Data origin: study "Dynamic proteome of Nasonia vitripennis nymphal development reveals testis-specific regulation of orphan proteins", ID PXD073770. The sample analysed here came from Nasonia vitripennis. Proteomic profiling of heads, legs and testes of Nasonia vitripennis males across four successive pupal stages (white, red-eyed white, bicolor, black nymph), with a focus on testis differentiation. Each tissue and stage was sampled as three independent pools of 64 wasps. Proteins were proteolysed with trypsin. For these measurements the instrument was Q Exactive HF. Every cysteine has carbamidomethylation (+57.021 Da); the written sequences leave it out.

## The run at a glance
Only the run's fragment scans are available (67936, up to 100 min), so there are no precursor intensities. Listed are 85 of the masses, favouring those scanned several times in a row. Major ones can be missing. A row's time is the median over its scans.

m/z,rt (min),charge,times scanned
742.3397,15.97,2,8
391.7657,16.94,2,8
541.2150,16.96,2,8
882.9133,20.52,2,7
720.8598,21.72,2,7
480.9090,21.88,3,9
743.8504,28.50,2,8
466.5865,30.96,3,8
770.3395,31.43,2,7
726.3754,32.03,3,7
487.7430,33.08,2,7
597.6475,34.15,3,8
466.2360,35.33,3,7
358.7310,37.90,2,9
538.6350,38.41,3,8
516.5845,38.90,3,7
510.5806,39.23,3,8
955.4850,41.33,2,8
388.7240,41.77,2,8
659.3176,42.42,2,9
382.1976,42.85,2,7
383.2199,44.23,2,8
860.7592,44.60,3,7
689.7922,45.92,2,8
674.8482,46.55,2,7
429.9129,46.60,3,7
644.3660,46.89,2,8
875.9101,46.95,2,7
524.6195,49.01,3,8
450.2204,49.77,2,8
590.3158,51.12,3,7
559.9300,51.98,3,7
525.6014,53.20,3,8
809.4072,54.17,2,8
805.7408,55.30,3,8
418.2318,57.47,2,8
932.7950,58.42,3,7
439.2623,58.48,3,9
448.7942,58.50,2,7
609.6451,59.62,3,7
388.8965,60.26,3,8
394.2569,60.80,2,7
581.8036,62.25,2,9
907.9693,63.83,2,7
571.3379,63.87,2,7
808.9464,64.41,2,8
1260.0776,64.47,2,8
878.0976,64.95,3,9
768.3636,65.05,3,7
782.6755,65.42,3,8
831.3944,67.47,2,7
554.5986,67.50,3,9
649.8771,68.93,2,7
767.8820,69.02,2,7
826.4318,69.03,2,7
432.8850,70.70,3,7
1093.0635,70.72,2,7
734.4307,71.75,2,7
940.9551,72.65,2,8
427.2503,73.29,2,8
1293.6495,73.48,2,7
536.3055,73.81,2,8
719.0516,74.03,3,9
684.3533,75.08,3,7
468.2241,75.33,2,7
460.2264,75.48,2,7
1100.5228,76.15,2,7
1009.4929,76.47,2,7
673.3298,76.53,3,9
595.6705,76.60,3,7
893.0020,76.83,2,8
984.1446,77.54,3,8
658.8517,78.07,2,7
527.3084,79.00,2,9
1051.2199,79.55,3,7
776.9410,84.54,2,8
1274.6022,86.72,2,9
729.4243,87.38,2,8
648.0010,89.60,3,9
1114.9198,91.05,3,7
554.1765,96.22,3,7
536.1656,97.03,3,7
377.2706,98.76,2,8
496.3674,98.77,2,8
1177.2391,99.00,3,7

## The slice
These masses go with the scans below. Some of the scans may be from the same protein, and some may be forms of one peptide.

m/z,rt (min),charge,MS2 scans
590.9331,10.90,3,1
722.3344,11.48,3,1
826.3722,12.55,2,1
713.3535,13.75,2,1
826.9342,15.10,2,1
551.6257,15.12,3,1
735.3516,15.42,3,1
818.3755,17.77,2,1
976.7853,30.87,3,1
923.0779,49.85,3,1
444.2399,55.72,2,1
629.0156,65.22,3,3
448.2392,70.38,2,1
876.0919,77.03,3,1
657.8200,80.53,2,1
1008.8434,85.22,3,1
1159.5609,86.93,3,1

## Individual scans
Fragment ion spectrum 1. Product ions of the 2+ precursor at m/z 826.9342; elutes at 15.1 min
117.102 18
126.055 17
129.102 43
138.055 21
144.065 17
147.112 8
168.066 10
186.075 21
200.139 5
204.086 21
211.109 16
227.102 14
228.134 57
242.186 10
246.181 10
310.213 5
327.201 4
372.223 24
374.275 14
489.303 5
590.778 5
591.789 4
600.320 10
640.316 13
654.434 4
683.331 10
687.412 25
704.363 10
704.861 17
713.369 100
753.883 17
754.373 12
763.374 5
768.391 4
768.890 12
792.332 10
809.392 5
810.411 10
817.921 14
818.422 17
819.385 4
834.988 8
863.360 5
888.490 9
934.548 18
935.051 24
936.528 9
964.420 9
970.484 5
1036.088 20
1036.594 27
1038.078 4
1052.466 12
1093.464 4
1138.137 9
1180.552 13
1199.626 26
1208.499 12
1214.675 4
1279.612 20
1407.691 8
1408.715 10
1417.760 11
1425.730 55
Peptide: VQPEPVDRNEDKVK (prob. 99%)
Peak identities: y1-H2O (129.102); y1 (147.112); a2 (200.139); b2-NH3 (211.109); internal-PE (227.102); b2 (228.134); y2 (246.181); y3 (374.275); y4 (489.303); y10++ (600.320); y12-H2O++ (704.363); y12-NH3++ (704.861); y12++ (713.369); b13++ (753.883); y13-H2O++ (768.391); y13-NH3++ (768.890); p-H2O++ (817.921); p-NH3++ (818.422); y7 (888.490); y10 (1199.626); b12 (1407.691); y12-NH3 (1408.715); y12 (1425.730)

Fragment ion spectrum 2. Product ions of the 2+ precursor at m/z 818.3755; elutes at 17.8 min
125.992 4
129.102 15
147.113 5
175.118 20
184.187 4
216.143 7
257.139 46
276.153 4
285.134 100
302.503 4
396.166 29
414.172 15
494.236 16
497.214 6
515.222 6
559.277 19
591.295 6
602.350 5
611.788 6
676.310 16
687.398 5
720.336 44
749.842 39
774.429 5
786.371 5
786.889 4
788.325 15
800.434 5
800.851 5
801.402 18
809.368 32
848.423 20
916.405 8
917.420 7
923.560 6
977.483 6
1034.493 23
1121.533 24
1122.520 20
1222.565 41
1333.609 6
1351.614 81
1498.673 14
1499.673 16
Peptide: HFETSGEKPETMSR (prob. 99%)
Peak identities: y1 (175.118); a2 (257.139); b2 (285.134); b3-H2O (396.166); b3 (414.172); y4 (494.236); b4-H2O (497.214); b4 (515.222); y11++ (611.788); y12++ (676.310); y6 (720.336); y13++ (749.842); b7 (788.325); p-H2O++ (809.368); y7 (848.423); b8 (916.405); y8 (977.483); y9 (1034.493); y10 (1121.533); y11 (1222.565); y12-H2O (1333.609); y12 (1351.614); y13 (1498.673); y13 13C (1499.673)

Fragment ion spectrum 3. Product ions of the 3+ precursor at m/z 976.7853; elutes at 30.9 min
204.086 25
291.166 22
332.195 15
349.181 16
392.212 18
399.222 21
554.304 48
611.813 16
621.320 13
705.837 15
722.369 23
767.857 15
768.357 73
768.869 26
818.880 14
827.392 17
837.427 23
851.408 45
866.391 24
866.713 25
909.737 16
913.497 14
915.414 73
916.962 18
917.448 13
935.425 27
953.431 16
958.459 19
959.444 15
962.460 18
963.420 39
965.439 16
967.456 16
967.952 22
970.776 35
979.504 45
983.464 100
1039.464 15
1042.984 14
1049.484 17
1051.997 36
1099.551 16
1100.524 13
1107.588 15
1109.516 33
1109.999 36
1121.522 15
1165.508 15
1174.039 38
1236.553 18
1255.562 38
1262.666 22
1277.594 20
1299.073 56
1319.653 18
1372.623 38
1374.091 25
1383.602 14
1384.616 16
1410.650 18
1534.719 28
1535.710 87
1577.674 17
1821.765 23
Peptide: ALFSYEDHPSETAEEDKKETTQTGSK (prob. 99%)
Peak identities: y3 (291.166); b3 (332.195); y4 (392.212); y10++ (554.304); y11++ (611.813); y6 (621.320); y7 (722.369); y14-NH3++ (767.857); y8 (851.408); y23+++ (866.391); y24+++ (915.414); a8 (935.425); b8 (963.420); p-H2O+++ (970.776); y9 (979.504); y18++ (983.464); b18++ (1039.464); y19-H2O++ (1042.984); y19++ (1051.997); y10 (1107.588); y20++ (1109.516); y21-NH3++ (1165.508); y21++ (1174.039); y22++ (1255.562); y23++ (1299.073); y24++ (1372.623); y14-NH3 (1534.719); b14 (1577.674); b16 (1821.765)

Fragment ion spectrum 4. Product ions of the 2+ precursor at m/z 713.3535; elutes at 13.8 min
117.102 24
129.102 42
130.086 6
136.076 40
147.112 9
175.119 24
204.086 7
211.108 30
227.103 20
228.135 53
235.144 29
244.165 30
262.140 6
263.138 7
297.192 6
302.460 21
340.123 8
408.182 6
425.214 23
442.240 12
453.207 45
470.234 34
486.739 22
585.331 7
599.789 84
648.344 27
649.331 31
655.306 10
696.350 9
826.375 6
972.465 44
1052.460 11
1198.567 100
Compared with scan 1, the neutral mass is about 227.16 Da lighter. Recurring here: scan 1's b2 and y1. Shifted by that mass, divided by the ion's charge: scan 1's y4 to 262.140 (y2 here), y10 to 972.465 (y8 here), y10++ to 486.739 (y8++ here), y12 to 1198.567 (y10 here), y12++ to 599.789 (y10++ here).
Peptide: VQPEPVDRNEDK (prob. 80%)
Peak identities: y1-H2O (129.102); y1-NH3 (130.086); y1 (147.112); b2-NH3 (211.108); internal-PE (227.103); b2 (228.135); y2 (262.140); a3 (297.192); y8++ (486.739); y10++ (599.789); y11-NH3++ (655.306); y8 (972.465); y10 (1198.567)

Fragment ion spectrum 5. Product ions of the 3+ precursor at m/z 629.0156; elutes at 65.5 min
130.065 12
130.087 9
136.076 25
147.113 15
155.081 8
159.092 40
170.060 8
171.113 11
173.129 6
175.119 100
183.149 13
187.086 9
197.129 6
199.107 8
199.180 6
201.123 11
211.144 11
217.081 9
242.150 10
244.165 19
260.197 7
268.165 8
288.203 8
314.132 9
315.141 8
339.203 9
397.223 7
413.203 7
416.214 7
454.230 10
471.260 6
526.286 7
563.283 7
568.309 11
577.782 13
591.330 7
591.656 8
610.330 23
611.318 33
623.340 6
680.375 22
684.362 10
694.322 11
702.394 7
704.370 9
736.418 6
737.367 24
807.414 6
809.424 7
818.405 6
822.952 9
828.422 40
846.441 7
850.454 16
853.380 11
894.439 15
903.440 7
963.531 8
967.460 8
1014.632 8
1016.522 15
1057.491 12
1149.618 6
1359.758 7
Peptide: LPSEVPIWIIGHTGHTK (prob. 99%)
Peak identities: y1-NH3 (130.087); y1 (147.113); immonium W (159.092); a2 (183.149); b2 (211.144); internal-PSE (314.132); internal-PIW (397.223); internal-PSEV (413.203); b5 (526.286); b6 (623.340); y12++ (680.375); b7 (736.418); y7 (737.367); y8 (850.454); y9 (963.531); y10 (1149.618); y12 (1359.758)
Likely interfering peptide: TPYSIMFGPDK/2 at m/z 628.30, with b2 (199.107); y4 (416.214); y5 (563.283); y6 (694.322); y8 (894.439)

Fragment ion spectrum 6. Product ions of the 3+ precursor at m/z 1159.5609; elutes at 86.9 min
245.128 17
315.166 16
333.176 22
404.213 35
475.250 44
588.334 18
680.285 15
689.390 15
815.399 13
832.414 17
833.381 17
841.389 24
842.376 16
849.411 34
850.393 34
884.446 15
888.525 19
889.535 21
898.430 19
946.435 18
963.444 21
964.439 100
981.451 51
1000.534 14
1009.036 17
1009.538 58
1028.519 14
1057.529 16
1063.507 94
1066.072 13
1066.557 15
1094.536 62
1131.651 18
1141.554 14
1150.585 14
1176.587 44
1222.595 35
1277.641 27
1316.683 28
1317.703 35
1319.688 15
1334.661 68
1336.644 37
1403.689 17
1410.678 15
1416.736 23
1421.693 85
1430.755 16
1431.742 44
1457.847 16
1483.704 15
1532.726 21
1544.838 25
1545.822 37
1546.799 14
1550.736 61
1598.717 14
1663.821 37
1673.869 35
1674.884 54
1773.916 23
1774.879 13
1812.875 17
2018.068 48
Peptide: WNNHQSTIIQNFDTLLESGTLVDCTLAAEGK isolated at M+1 (prob. 99%)
Peak identities: y3-H2O (315.166); y3 (333.176); y4 (404.213); y5 (475.250); y6 (588.334); b5 (680.285); y16++ (832.414); b14-H2O++ (841.389); y8 (849.411); b14++ (850.393); b15-NH3++ (898.430); y9-H2O (946.435); b8-H2O (963.444); y9 (964.439); b8 (981.451); y10 (1063.507); b9 (1094.536); b20-H2O++ (1141.554); y11 (1176.587); b10 (1222.595); y12 (1277.641); y13 (1334.661); b11 (1336.644); y14-H2O (1403.689); y14 (1421.693); b12 (1483.704); y15-H2O (1532.726); y15 (1550.736); y16 (1663.821); b15 (1812.875)

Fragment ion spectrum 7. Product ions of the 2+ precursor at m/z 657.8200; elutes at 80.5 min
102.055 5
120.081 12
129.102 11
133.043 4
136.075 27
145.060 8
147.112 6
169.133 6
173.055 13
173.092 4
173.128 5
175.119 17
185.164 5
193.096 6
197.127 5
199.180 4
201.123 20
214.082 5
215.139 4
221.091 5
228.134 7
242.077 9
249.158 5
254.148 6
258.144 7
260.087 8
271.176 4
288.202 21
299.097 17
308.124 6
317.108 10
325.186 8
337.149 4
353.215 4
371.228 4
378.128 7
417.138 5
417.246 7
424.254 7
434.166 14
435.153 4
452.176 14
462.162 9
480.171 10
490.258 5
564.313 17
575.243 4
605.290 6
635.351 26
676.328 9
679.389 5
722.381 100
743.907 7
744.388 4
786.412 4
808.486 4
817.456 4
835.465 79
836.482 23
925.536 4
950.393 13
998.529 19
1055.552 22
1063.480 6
Peptide: DGSGYLSAFELR (prob. 99%)
Peak identities: immonium E (102.055); immonium F (120.081); immonium Y (136.075); a2 (145.060); b2 (173.055); y1 (175.119); internal-GY-CO (193.096); internal-GY (221.091); b3-H2O (242.077); b3 (260.087); y2-NH3 (271.176); y2 (288.202); b4-H2O (299.097); internal-SGY (308.124); b4 (317.108); y3 (417.246); a5 (452.176); b5-H2O (462.162); b5 (480.171); y4 (564.313); b6-H2O (575.243); y5 (635.351); y6 (722.381); y7-H2O (817.456); y7 (835.465); y8 (998.529); y9 (1055.552)
Likely interfering peptide: ISLGLPVGAVINCADNTGAK/3 at m/z 657.35, with y1 (147.112); b2 (201.123); b4 (371.228); y5 (490.258); y6 (605.290); y7 (676.328); b9 (808.486); y9 (950.393); y10 (1063.480)

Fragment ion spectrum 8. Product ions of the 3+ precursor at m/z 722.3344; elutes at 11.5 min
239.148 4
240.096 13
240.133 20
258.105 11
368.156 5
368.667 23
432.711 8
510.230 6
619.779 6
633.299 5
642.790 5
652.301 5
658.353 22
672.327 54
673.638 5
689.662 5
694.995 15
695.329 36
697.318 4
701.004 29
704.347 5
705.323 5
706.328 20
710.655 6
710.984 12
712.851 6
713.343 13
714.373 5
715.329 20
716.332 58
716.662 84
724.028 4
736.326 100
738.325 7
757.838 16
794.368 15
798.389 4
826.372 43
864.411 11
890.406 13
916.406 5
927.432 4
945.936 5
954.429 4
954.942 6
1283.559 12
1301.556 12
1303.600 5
Peptide: EQQKHFETSGEKPETM(ox)SR (prob. 99%)
Peak identities: b2-H2O (240.096); b2 (258.105); b3-H2O (368.156); y6++ (368.667); y7++ (432.711); y4 (510.230); y11++ (619.779); b5-H2O (633.299); b11-NH3++ (642.790); y6-CH4SO (672.327); b12-H2O++ (706.328); b12++ (715.329); p-H2O+++ (716.332); p-NH3+++ (716.662); y6 (736.326); y13++ (757.838); y14-CH4SO++ (794.368); b6 (798.389); y14++ (826.372); y7 (864.411); y15++ (890.406); b7 (927.432); y16-NH3++ (945.936); y16++ (954.429); b11-H2O (1283.559); b11 (1301.556); y12-CH4SO (1303.600)

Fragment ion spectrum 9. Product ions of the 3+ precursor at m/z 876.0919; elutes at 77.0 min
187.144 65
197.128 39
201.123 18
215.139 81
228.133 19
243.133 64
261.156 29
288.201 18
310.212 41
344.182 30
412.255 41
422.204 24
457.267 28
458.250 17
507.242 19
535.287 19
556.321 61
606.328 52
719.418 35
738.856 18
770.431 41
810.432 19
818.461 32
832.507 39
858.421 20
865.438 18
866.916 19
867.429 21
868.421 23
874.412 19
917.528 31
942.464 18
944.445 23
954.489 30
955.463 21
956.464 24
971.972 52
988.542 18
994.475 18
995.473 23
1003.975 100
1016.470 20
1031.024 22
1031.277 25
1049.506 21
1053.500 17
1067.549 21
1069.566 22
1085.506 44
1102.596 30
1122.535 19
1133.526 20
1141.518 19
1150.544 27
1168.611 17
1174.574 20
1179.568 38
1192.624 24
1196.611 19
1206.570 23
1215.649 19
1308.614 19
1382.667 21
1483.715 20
Peptide: ITLEYPDEDDDKCTVIIALM(ox)QK (prob. 90%)
Peak identities: a2 (187.144); b2-H2O (197.128); b2 (215.139); b3-H2O (310.212); internal-TLE (344.182); y3 (422.204); b4 (457.267); internal-TLEY (507.242); y4 (535.287); y5 (606.328); y6 (719.418); y7 (832.507); y16++ (955.463); y17-CH4SO++ (971.972); y17-NH3++ (995.473); y17++ (1003.975); y18-CH4SO++ (1053.500); y18++ (1085.506); y19-NH3++ (1141.518); y20-CH4SO++ (1174.574); y10 (1192.624); y20++ (1206.570)

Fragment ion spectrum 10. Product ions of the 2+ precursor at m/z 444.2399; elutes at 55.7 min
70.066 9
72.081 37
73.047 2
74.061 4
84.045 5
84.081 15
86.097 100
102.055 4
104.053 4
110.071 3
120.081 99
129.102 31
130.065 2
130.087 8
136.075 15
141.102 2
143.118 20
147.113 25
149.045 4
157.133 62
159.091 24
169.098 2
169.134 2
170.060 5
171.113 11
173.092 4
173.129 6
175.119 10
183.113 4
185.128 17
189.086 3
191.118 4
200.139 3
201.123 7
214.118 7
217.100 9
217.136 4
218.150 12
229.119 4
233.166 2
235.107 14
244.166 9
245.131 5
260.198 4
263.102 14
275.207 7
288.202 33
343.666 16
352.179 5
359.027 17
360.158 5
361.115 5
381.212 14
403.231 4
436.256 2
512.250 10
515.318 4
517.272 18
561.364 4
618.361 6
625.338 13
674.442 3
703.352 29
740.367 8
Peptide: ALWNDIR (prob. 99%)
Peak identities: immonium L/I (86.097); a2 (157.133); immonium W (159.091); y1 (175.119); b2 (185.128); y2 (288.202); y5-NH3++ (343.666); y5++ (352.179); y3 (403.231); y4 (517.272); y5 (703.352)

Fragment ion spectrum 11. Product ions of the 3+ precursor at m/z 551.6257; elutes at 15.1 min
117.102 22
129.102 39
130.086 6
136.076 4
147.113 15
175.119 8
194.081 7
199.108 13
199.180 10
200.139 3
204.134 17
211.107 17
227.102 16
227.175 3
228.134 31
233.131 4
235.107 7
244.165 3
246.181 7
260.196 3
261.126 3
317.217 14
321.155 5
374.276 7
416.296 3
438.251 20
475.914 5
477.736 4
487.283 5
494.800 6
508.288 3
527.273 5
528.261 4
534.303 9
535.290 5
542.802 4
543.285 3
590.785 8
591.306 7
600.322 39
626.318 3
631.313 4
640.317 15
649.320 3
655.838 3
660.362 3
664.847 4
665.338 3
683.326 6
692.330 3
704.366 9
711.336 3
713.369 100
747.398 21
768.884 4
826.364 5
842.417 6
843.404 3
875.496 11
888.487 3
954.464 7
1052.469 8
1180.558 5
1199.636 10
Same neutral mass as scan 1, at another charge and at about the same time. Shared peaks include that scan's b2, y1, y2, y3, y7, y10, y10++ and y12++.
Peptide: VQPEPVDRNEDKVK (prob. 99%)
Peak identities: y1-H2O (129.102); y1-NH3 (130.086); y1 (147.113); internal-PE-CO (199.108); a2 (200.139); b2-NH3 (211.107); internal-PE (227.102); b2 (228.134); y2 (246.181); y3 (374.276); y12+++ (475.914); y9-NH3++ (543.285); y10++ (600.322); y11-H2O++ (655.838); y11++ (664.847); y12-H2O++ (704.366); internal-PVDRNE (711.336); y12++ (713.369); y13-NH3++ (768.884); y7 (888.487); y10 (1199.636)

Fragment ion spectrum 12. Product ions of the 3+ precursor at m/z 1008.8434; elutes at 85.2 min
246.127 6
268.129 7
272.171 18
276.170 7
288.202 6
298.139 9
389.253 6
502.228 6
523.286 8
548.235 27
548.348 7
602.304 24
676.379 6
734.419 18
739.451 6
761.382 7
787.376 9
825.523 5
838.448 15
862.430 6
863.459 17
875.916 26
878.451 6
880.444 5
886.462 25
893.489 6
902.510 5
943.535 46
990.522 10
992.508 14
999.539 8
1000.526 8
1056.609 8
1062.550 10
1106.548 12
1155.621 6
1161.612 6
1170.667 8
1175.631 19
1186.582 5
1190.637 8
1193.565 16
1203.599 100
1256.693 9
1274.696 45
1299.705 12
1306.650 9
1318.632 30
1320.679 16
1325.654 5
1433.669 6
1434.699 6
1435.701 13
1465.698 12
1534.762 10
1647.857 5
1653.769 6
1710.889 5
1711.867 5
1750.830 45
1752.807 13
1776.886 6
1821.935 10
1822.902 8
Peptide: FKLPPGVYCIVPSTFDPNEEGEFLLR (prob. 99%)
Peak identities: b2 (276.170); y2 (288.202); b3 (389.253); internal-PSTFD (548.235); y4 (548.348); y10++ (602.304); y6 (734.419); b7 (739.451); y7 (863.459); y15++ (875.916); b8 (902.510); y8 (992.508); b9 (1062.550); y9 (1106.548); b10 (1175.631); y10-NH3 (1186.582); y10 (1203.599); b11-H2O (1256.693); b11 (1274.696); y11 (1318.632); y12 (1465.698); y14 (1653.769); y15 (1750.830); b16 (1821.935)

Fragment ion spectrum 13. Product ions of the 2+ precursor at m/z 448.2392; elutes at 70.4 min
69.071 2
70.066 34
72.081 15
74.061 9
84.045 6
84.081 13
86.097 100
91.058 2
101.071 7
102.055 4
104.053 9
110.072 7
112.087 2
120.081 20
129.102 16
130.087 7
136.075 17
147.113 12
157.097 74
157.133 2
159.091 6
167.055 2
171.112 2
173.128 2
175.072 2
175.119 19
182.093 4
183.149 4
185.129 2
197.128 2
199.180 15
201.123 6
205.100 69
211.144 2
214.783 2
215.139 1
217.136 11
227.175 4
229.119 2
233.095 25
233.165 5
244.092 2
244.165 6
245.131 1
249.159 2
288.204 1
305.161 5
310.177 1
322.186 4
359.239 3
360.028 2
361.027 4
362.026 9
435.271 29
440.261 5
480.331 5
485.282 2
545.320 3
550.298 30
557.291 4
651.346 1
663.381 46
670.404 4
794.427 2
Peptide: TMIDIFR (prob. 99%)
Peak identities: a1 (74.061); immonium L/I (86.097); immonium M (104.053); immonium R-NH3 (112.087); immonium F (120.081); y1 (175.119); internal-ID-CO (201.123); a2 (205.100); internal-MI-CO (217.136); internal-ID (229.119); b2 (233.095); internal-MI (245.131); y2-NH3 (305.161); y2 (322.186); y3 (435.271); y4 (550.298); y5 (663.381); y6 (794.427)

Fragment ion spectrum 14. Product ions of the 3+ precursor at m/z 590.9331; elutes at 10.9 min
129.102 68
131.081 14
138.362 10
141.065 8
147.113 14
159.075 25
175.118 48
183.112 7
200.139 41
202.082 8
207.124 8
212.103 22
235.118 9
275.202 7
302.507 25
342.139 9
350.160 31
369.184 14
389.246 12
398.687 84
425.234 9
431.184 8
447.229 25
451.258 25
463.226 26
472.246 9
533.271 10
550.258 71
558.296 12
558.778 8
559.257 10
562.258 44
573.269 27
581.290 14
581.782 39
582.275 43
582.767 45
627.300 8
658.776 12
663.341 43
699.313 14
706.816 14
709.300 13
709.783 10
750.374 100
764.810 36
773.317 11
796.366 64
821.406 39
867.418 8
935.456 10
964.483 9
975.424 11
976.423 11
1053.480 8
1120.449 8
Peptide: ASAECGKDGVPHDANSR (prob. 90%)
Peak identities: a2 (131.081); b2-H2O (141.065); b2 (159.075); y1 (175.118); b3-H2O (212.103); y6++ (350.160); y7++ (398.687); y4 (447.229); y5 (562.258); y6 (699.313); y13++ (706.816); y7 (796.366); b10 (975.424); b10 13C (976.423)

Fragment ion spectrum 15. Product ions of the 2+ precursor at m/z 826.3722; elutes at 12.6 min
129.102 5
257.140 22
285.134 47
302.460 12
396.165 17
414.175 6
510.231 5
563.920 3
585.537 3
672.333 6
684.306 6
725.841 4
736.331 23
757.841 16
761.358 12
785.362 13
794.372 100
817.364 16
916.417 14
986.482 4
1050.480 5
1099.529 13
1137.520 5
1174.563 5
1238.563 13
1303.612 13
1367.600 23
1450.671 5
Relative to scan 2, this peptide measures about 15.99 Da heavier. The peaks in common include scan 2's b2, b3 and b8. Moved by the same mass: that scan's y4 to 510.231, y6 to 736.331, y9 to 1050.480, y10 to 1137.520, y11 to 1238.563.
Peptide: HFETSGEKPETM(ox)SR (prob. 99%)
Peak identities: a2 (257.140); b2 (285.134); b3-H2O (396.165); b3 (414.175); y4 (510.231); y6-CH4SO (672.333); y12++ (684.306); y13-CH4SO++ (725.841); y6 (736.331); y13++ (757.841); p-CH4SO++ (794.372); p-H2O++ (817.364); b8 (916.417); y9-CH4SO (986.482); y9 (1050.480); y10 (1137.520); y11-CH4SO (1174.563); y11 (1238.563); y12-CH4SO (1303.612); y12 (1367.600); y13-CH4SO (1450.671)

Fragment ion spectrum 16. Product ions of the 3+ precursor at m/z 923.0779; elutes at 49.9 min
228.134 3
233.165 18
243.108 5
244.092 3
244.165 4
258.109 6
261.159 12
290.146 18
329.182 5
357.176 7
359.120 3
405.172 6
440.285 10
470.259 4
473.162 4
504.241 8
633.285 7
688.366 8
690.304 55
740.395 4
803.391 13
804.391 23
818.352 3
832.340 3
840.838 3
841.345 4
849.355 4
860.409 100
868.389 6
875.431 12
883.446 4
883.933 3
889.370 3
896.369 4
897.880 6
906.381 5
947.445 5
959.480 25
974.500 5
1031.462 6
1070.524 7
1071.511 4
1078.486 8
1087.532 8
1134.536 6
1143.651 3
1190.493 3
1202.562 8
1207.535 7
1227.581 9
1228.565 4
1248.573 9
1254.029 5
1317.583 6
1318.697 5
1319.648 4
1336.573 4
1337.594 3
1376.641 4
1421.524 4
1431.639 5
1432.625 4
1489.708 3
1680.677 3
Peptide: IFSENKNNMEENDDQVGIGEVDDR (prob. 99%)
Peak identities: internal-QV (228.134); a2 (233.165); internal-EN (244.092); b2 (261.159); y2 (290.146); internal-END (359.120); y3 (405.172); internal-NDDQ (473.162); y4 (504.241); y5 (633.285); y6 (690.304); y7 (803.391); b14-NH3++ (832.340); b14++ (840.838); b14++ 13C (841.345); y8 (860.409); b15-NH3++ (896.369); b8 (947.445); y9 (959.480); y10-NH3 (1070.524); b9 (1078.486); y10 (1087.532); b10-NH3 (1190.493); y11 (1202.562); b10 (1207.535); y22++ (1254.029); y12 (1317.583); b11 (1336.573); y13 (1431.639); b12-H2O (1432.625); b14 (1680.677)
Likely interfering peptide: AADVLQNCVAPM(ox)VQDAK/2 at m/z 923.44, with b3 (258.109); b4 (357.176); b5 (470.259); y7 (804.391); y8 (875.431); y9 (974.500); y11 (1248.573); y13 (1489.708)

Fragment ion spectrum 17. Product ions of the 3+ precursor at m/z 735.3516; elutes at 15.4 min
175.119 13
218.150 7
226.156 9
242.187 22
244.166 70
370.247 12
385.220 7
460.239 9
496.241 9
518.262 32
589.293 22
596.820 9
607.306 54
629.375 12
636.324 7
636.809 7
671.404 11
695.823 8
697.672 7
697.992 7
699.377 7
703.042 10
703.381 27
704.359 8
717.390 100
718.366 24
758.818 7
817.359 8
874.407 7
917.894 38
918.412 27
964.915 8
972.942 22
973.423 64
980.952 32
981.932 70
Peptide: no confident match

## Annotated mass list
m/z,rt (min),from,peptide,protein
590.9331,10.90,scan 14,ASAECGKDGVPHDANSR,Uncharacterized protein (A0A7M7Q2G4)
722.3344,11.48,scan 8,EQQKHFETSGEKPETM(ox)SR,Minor histocompatibility antigen H13 (A0A7M7G260)
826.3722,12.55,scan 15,HFETSGEKPETM(ox)SR,Minor histocompatibility antigen H13 (A0A7M7G260)
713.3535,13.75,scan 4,VQPEPVDRNEDK (uncertain),"Calpain-A (A0A7M7QTD1), if the peptide is right"
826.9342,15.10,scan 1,VQPEPVDRNEDKVK,Calpain-A (A0A7M7QTD1)
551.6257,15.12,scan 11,VQPEPVDRNEDKVK,Calpain-A (A0A7M7QTD1)
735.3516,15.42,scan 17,unknown,-
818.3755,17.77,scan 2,HFETSGEKPETMSR,Minor histocompatibility antigen H13 (A0A7M7G260)
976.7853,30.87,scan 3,ALFSYEDHPSETAEEDKKETTQTGSK,Minor histocompatibility antigen H13 (A0A7M7G260)
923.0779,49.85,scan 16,IFSENKNNMEENDDQVGIGEVDDR,Calpain-A (A0A7M7QTD1)
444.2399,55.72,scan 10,ALWNDIR,Calpain-A (A0A7M7QTD1)
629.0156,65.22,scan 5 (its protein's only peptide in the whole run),LPSEVPIWIIGHTGHTK,Lipid droplet-associated hydrolase (A0A7M7QSA3) (rests on one peptide)
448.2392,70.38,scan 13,TMIDIFR,Calpain-A (A0A7M7QTD1)
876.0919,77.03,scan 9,ITLEYPDEDDDKCTVIIALM(ox)QK,Calpain-A (A0A7M7QTD1)
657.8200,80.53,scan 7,DGSGYLSAFELR,Calpain-A (A0A7M7QTD1)
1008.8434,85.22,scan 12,FKLPPGVYCIVPSTFDPNEEGEFLLR,Calpain-A (A0A7M7QTD1)
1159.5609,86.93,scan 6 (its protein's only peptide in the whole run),WNNHQSTIIQNFDTLLESGTLVDCTLAAEGK isolated at M+1,Longitudinals lacking protein (A0A7M7QGM3) (rests on one peptide)

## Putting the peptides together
- Scans 1, 7, 9, 10, 11, 12, 13 and 16: 7 peptides of Calpain-A (100119123, A0A7M7QTD1). These scans cover residues 426-447, 506-555, 571-584, 691-697, 709-720 and 763-769 of its 793 residues. Scan 4 may belong here too.
- Scans 2, 3, 8 and 15: 3 peptides of Minor histocompatibility antigen H13 (100116382, A0A7M7G260). These scans cover residues 60-77 and 343-368 of its 371 residues.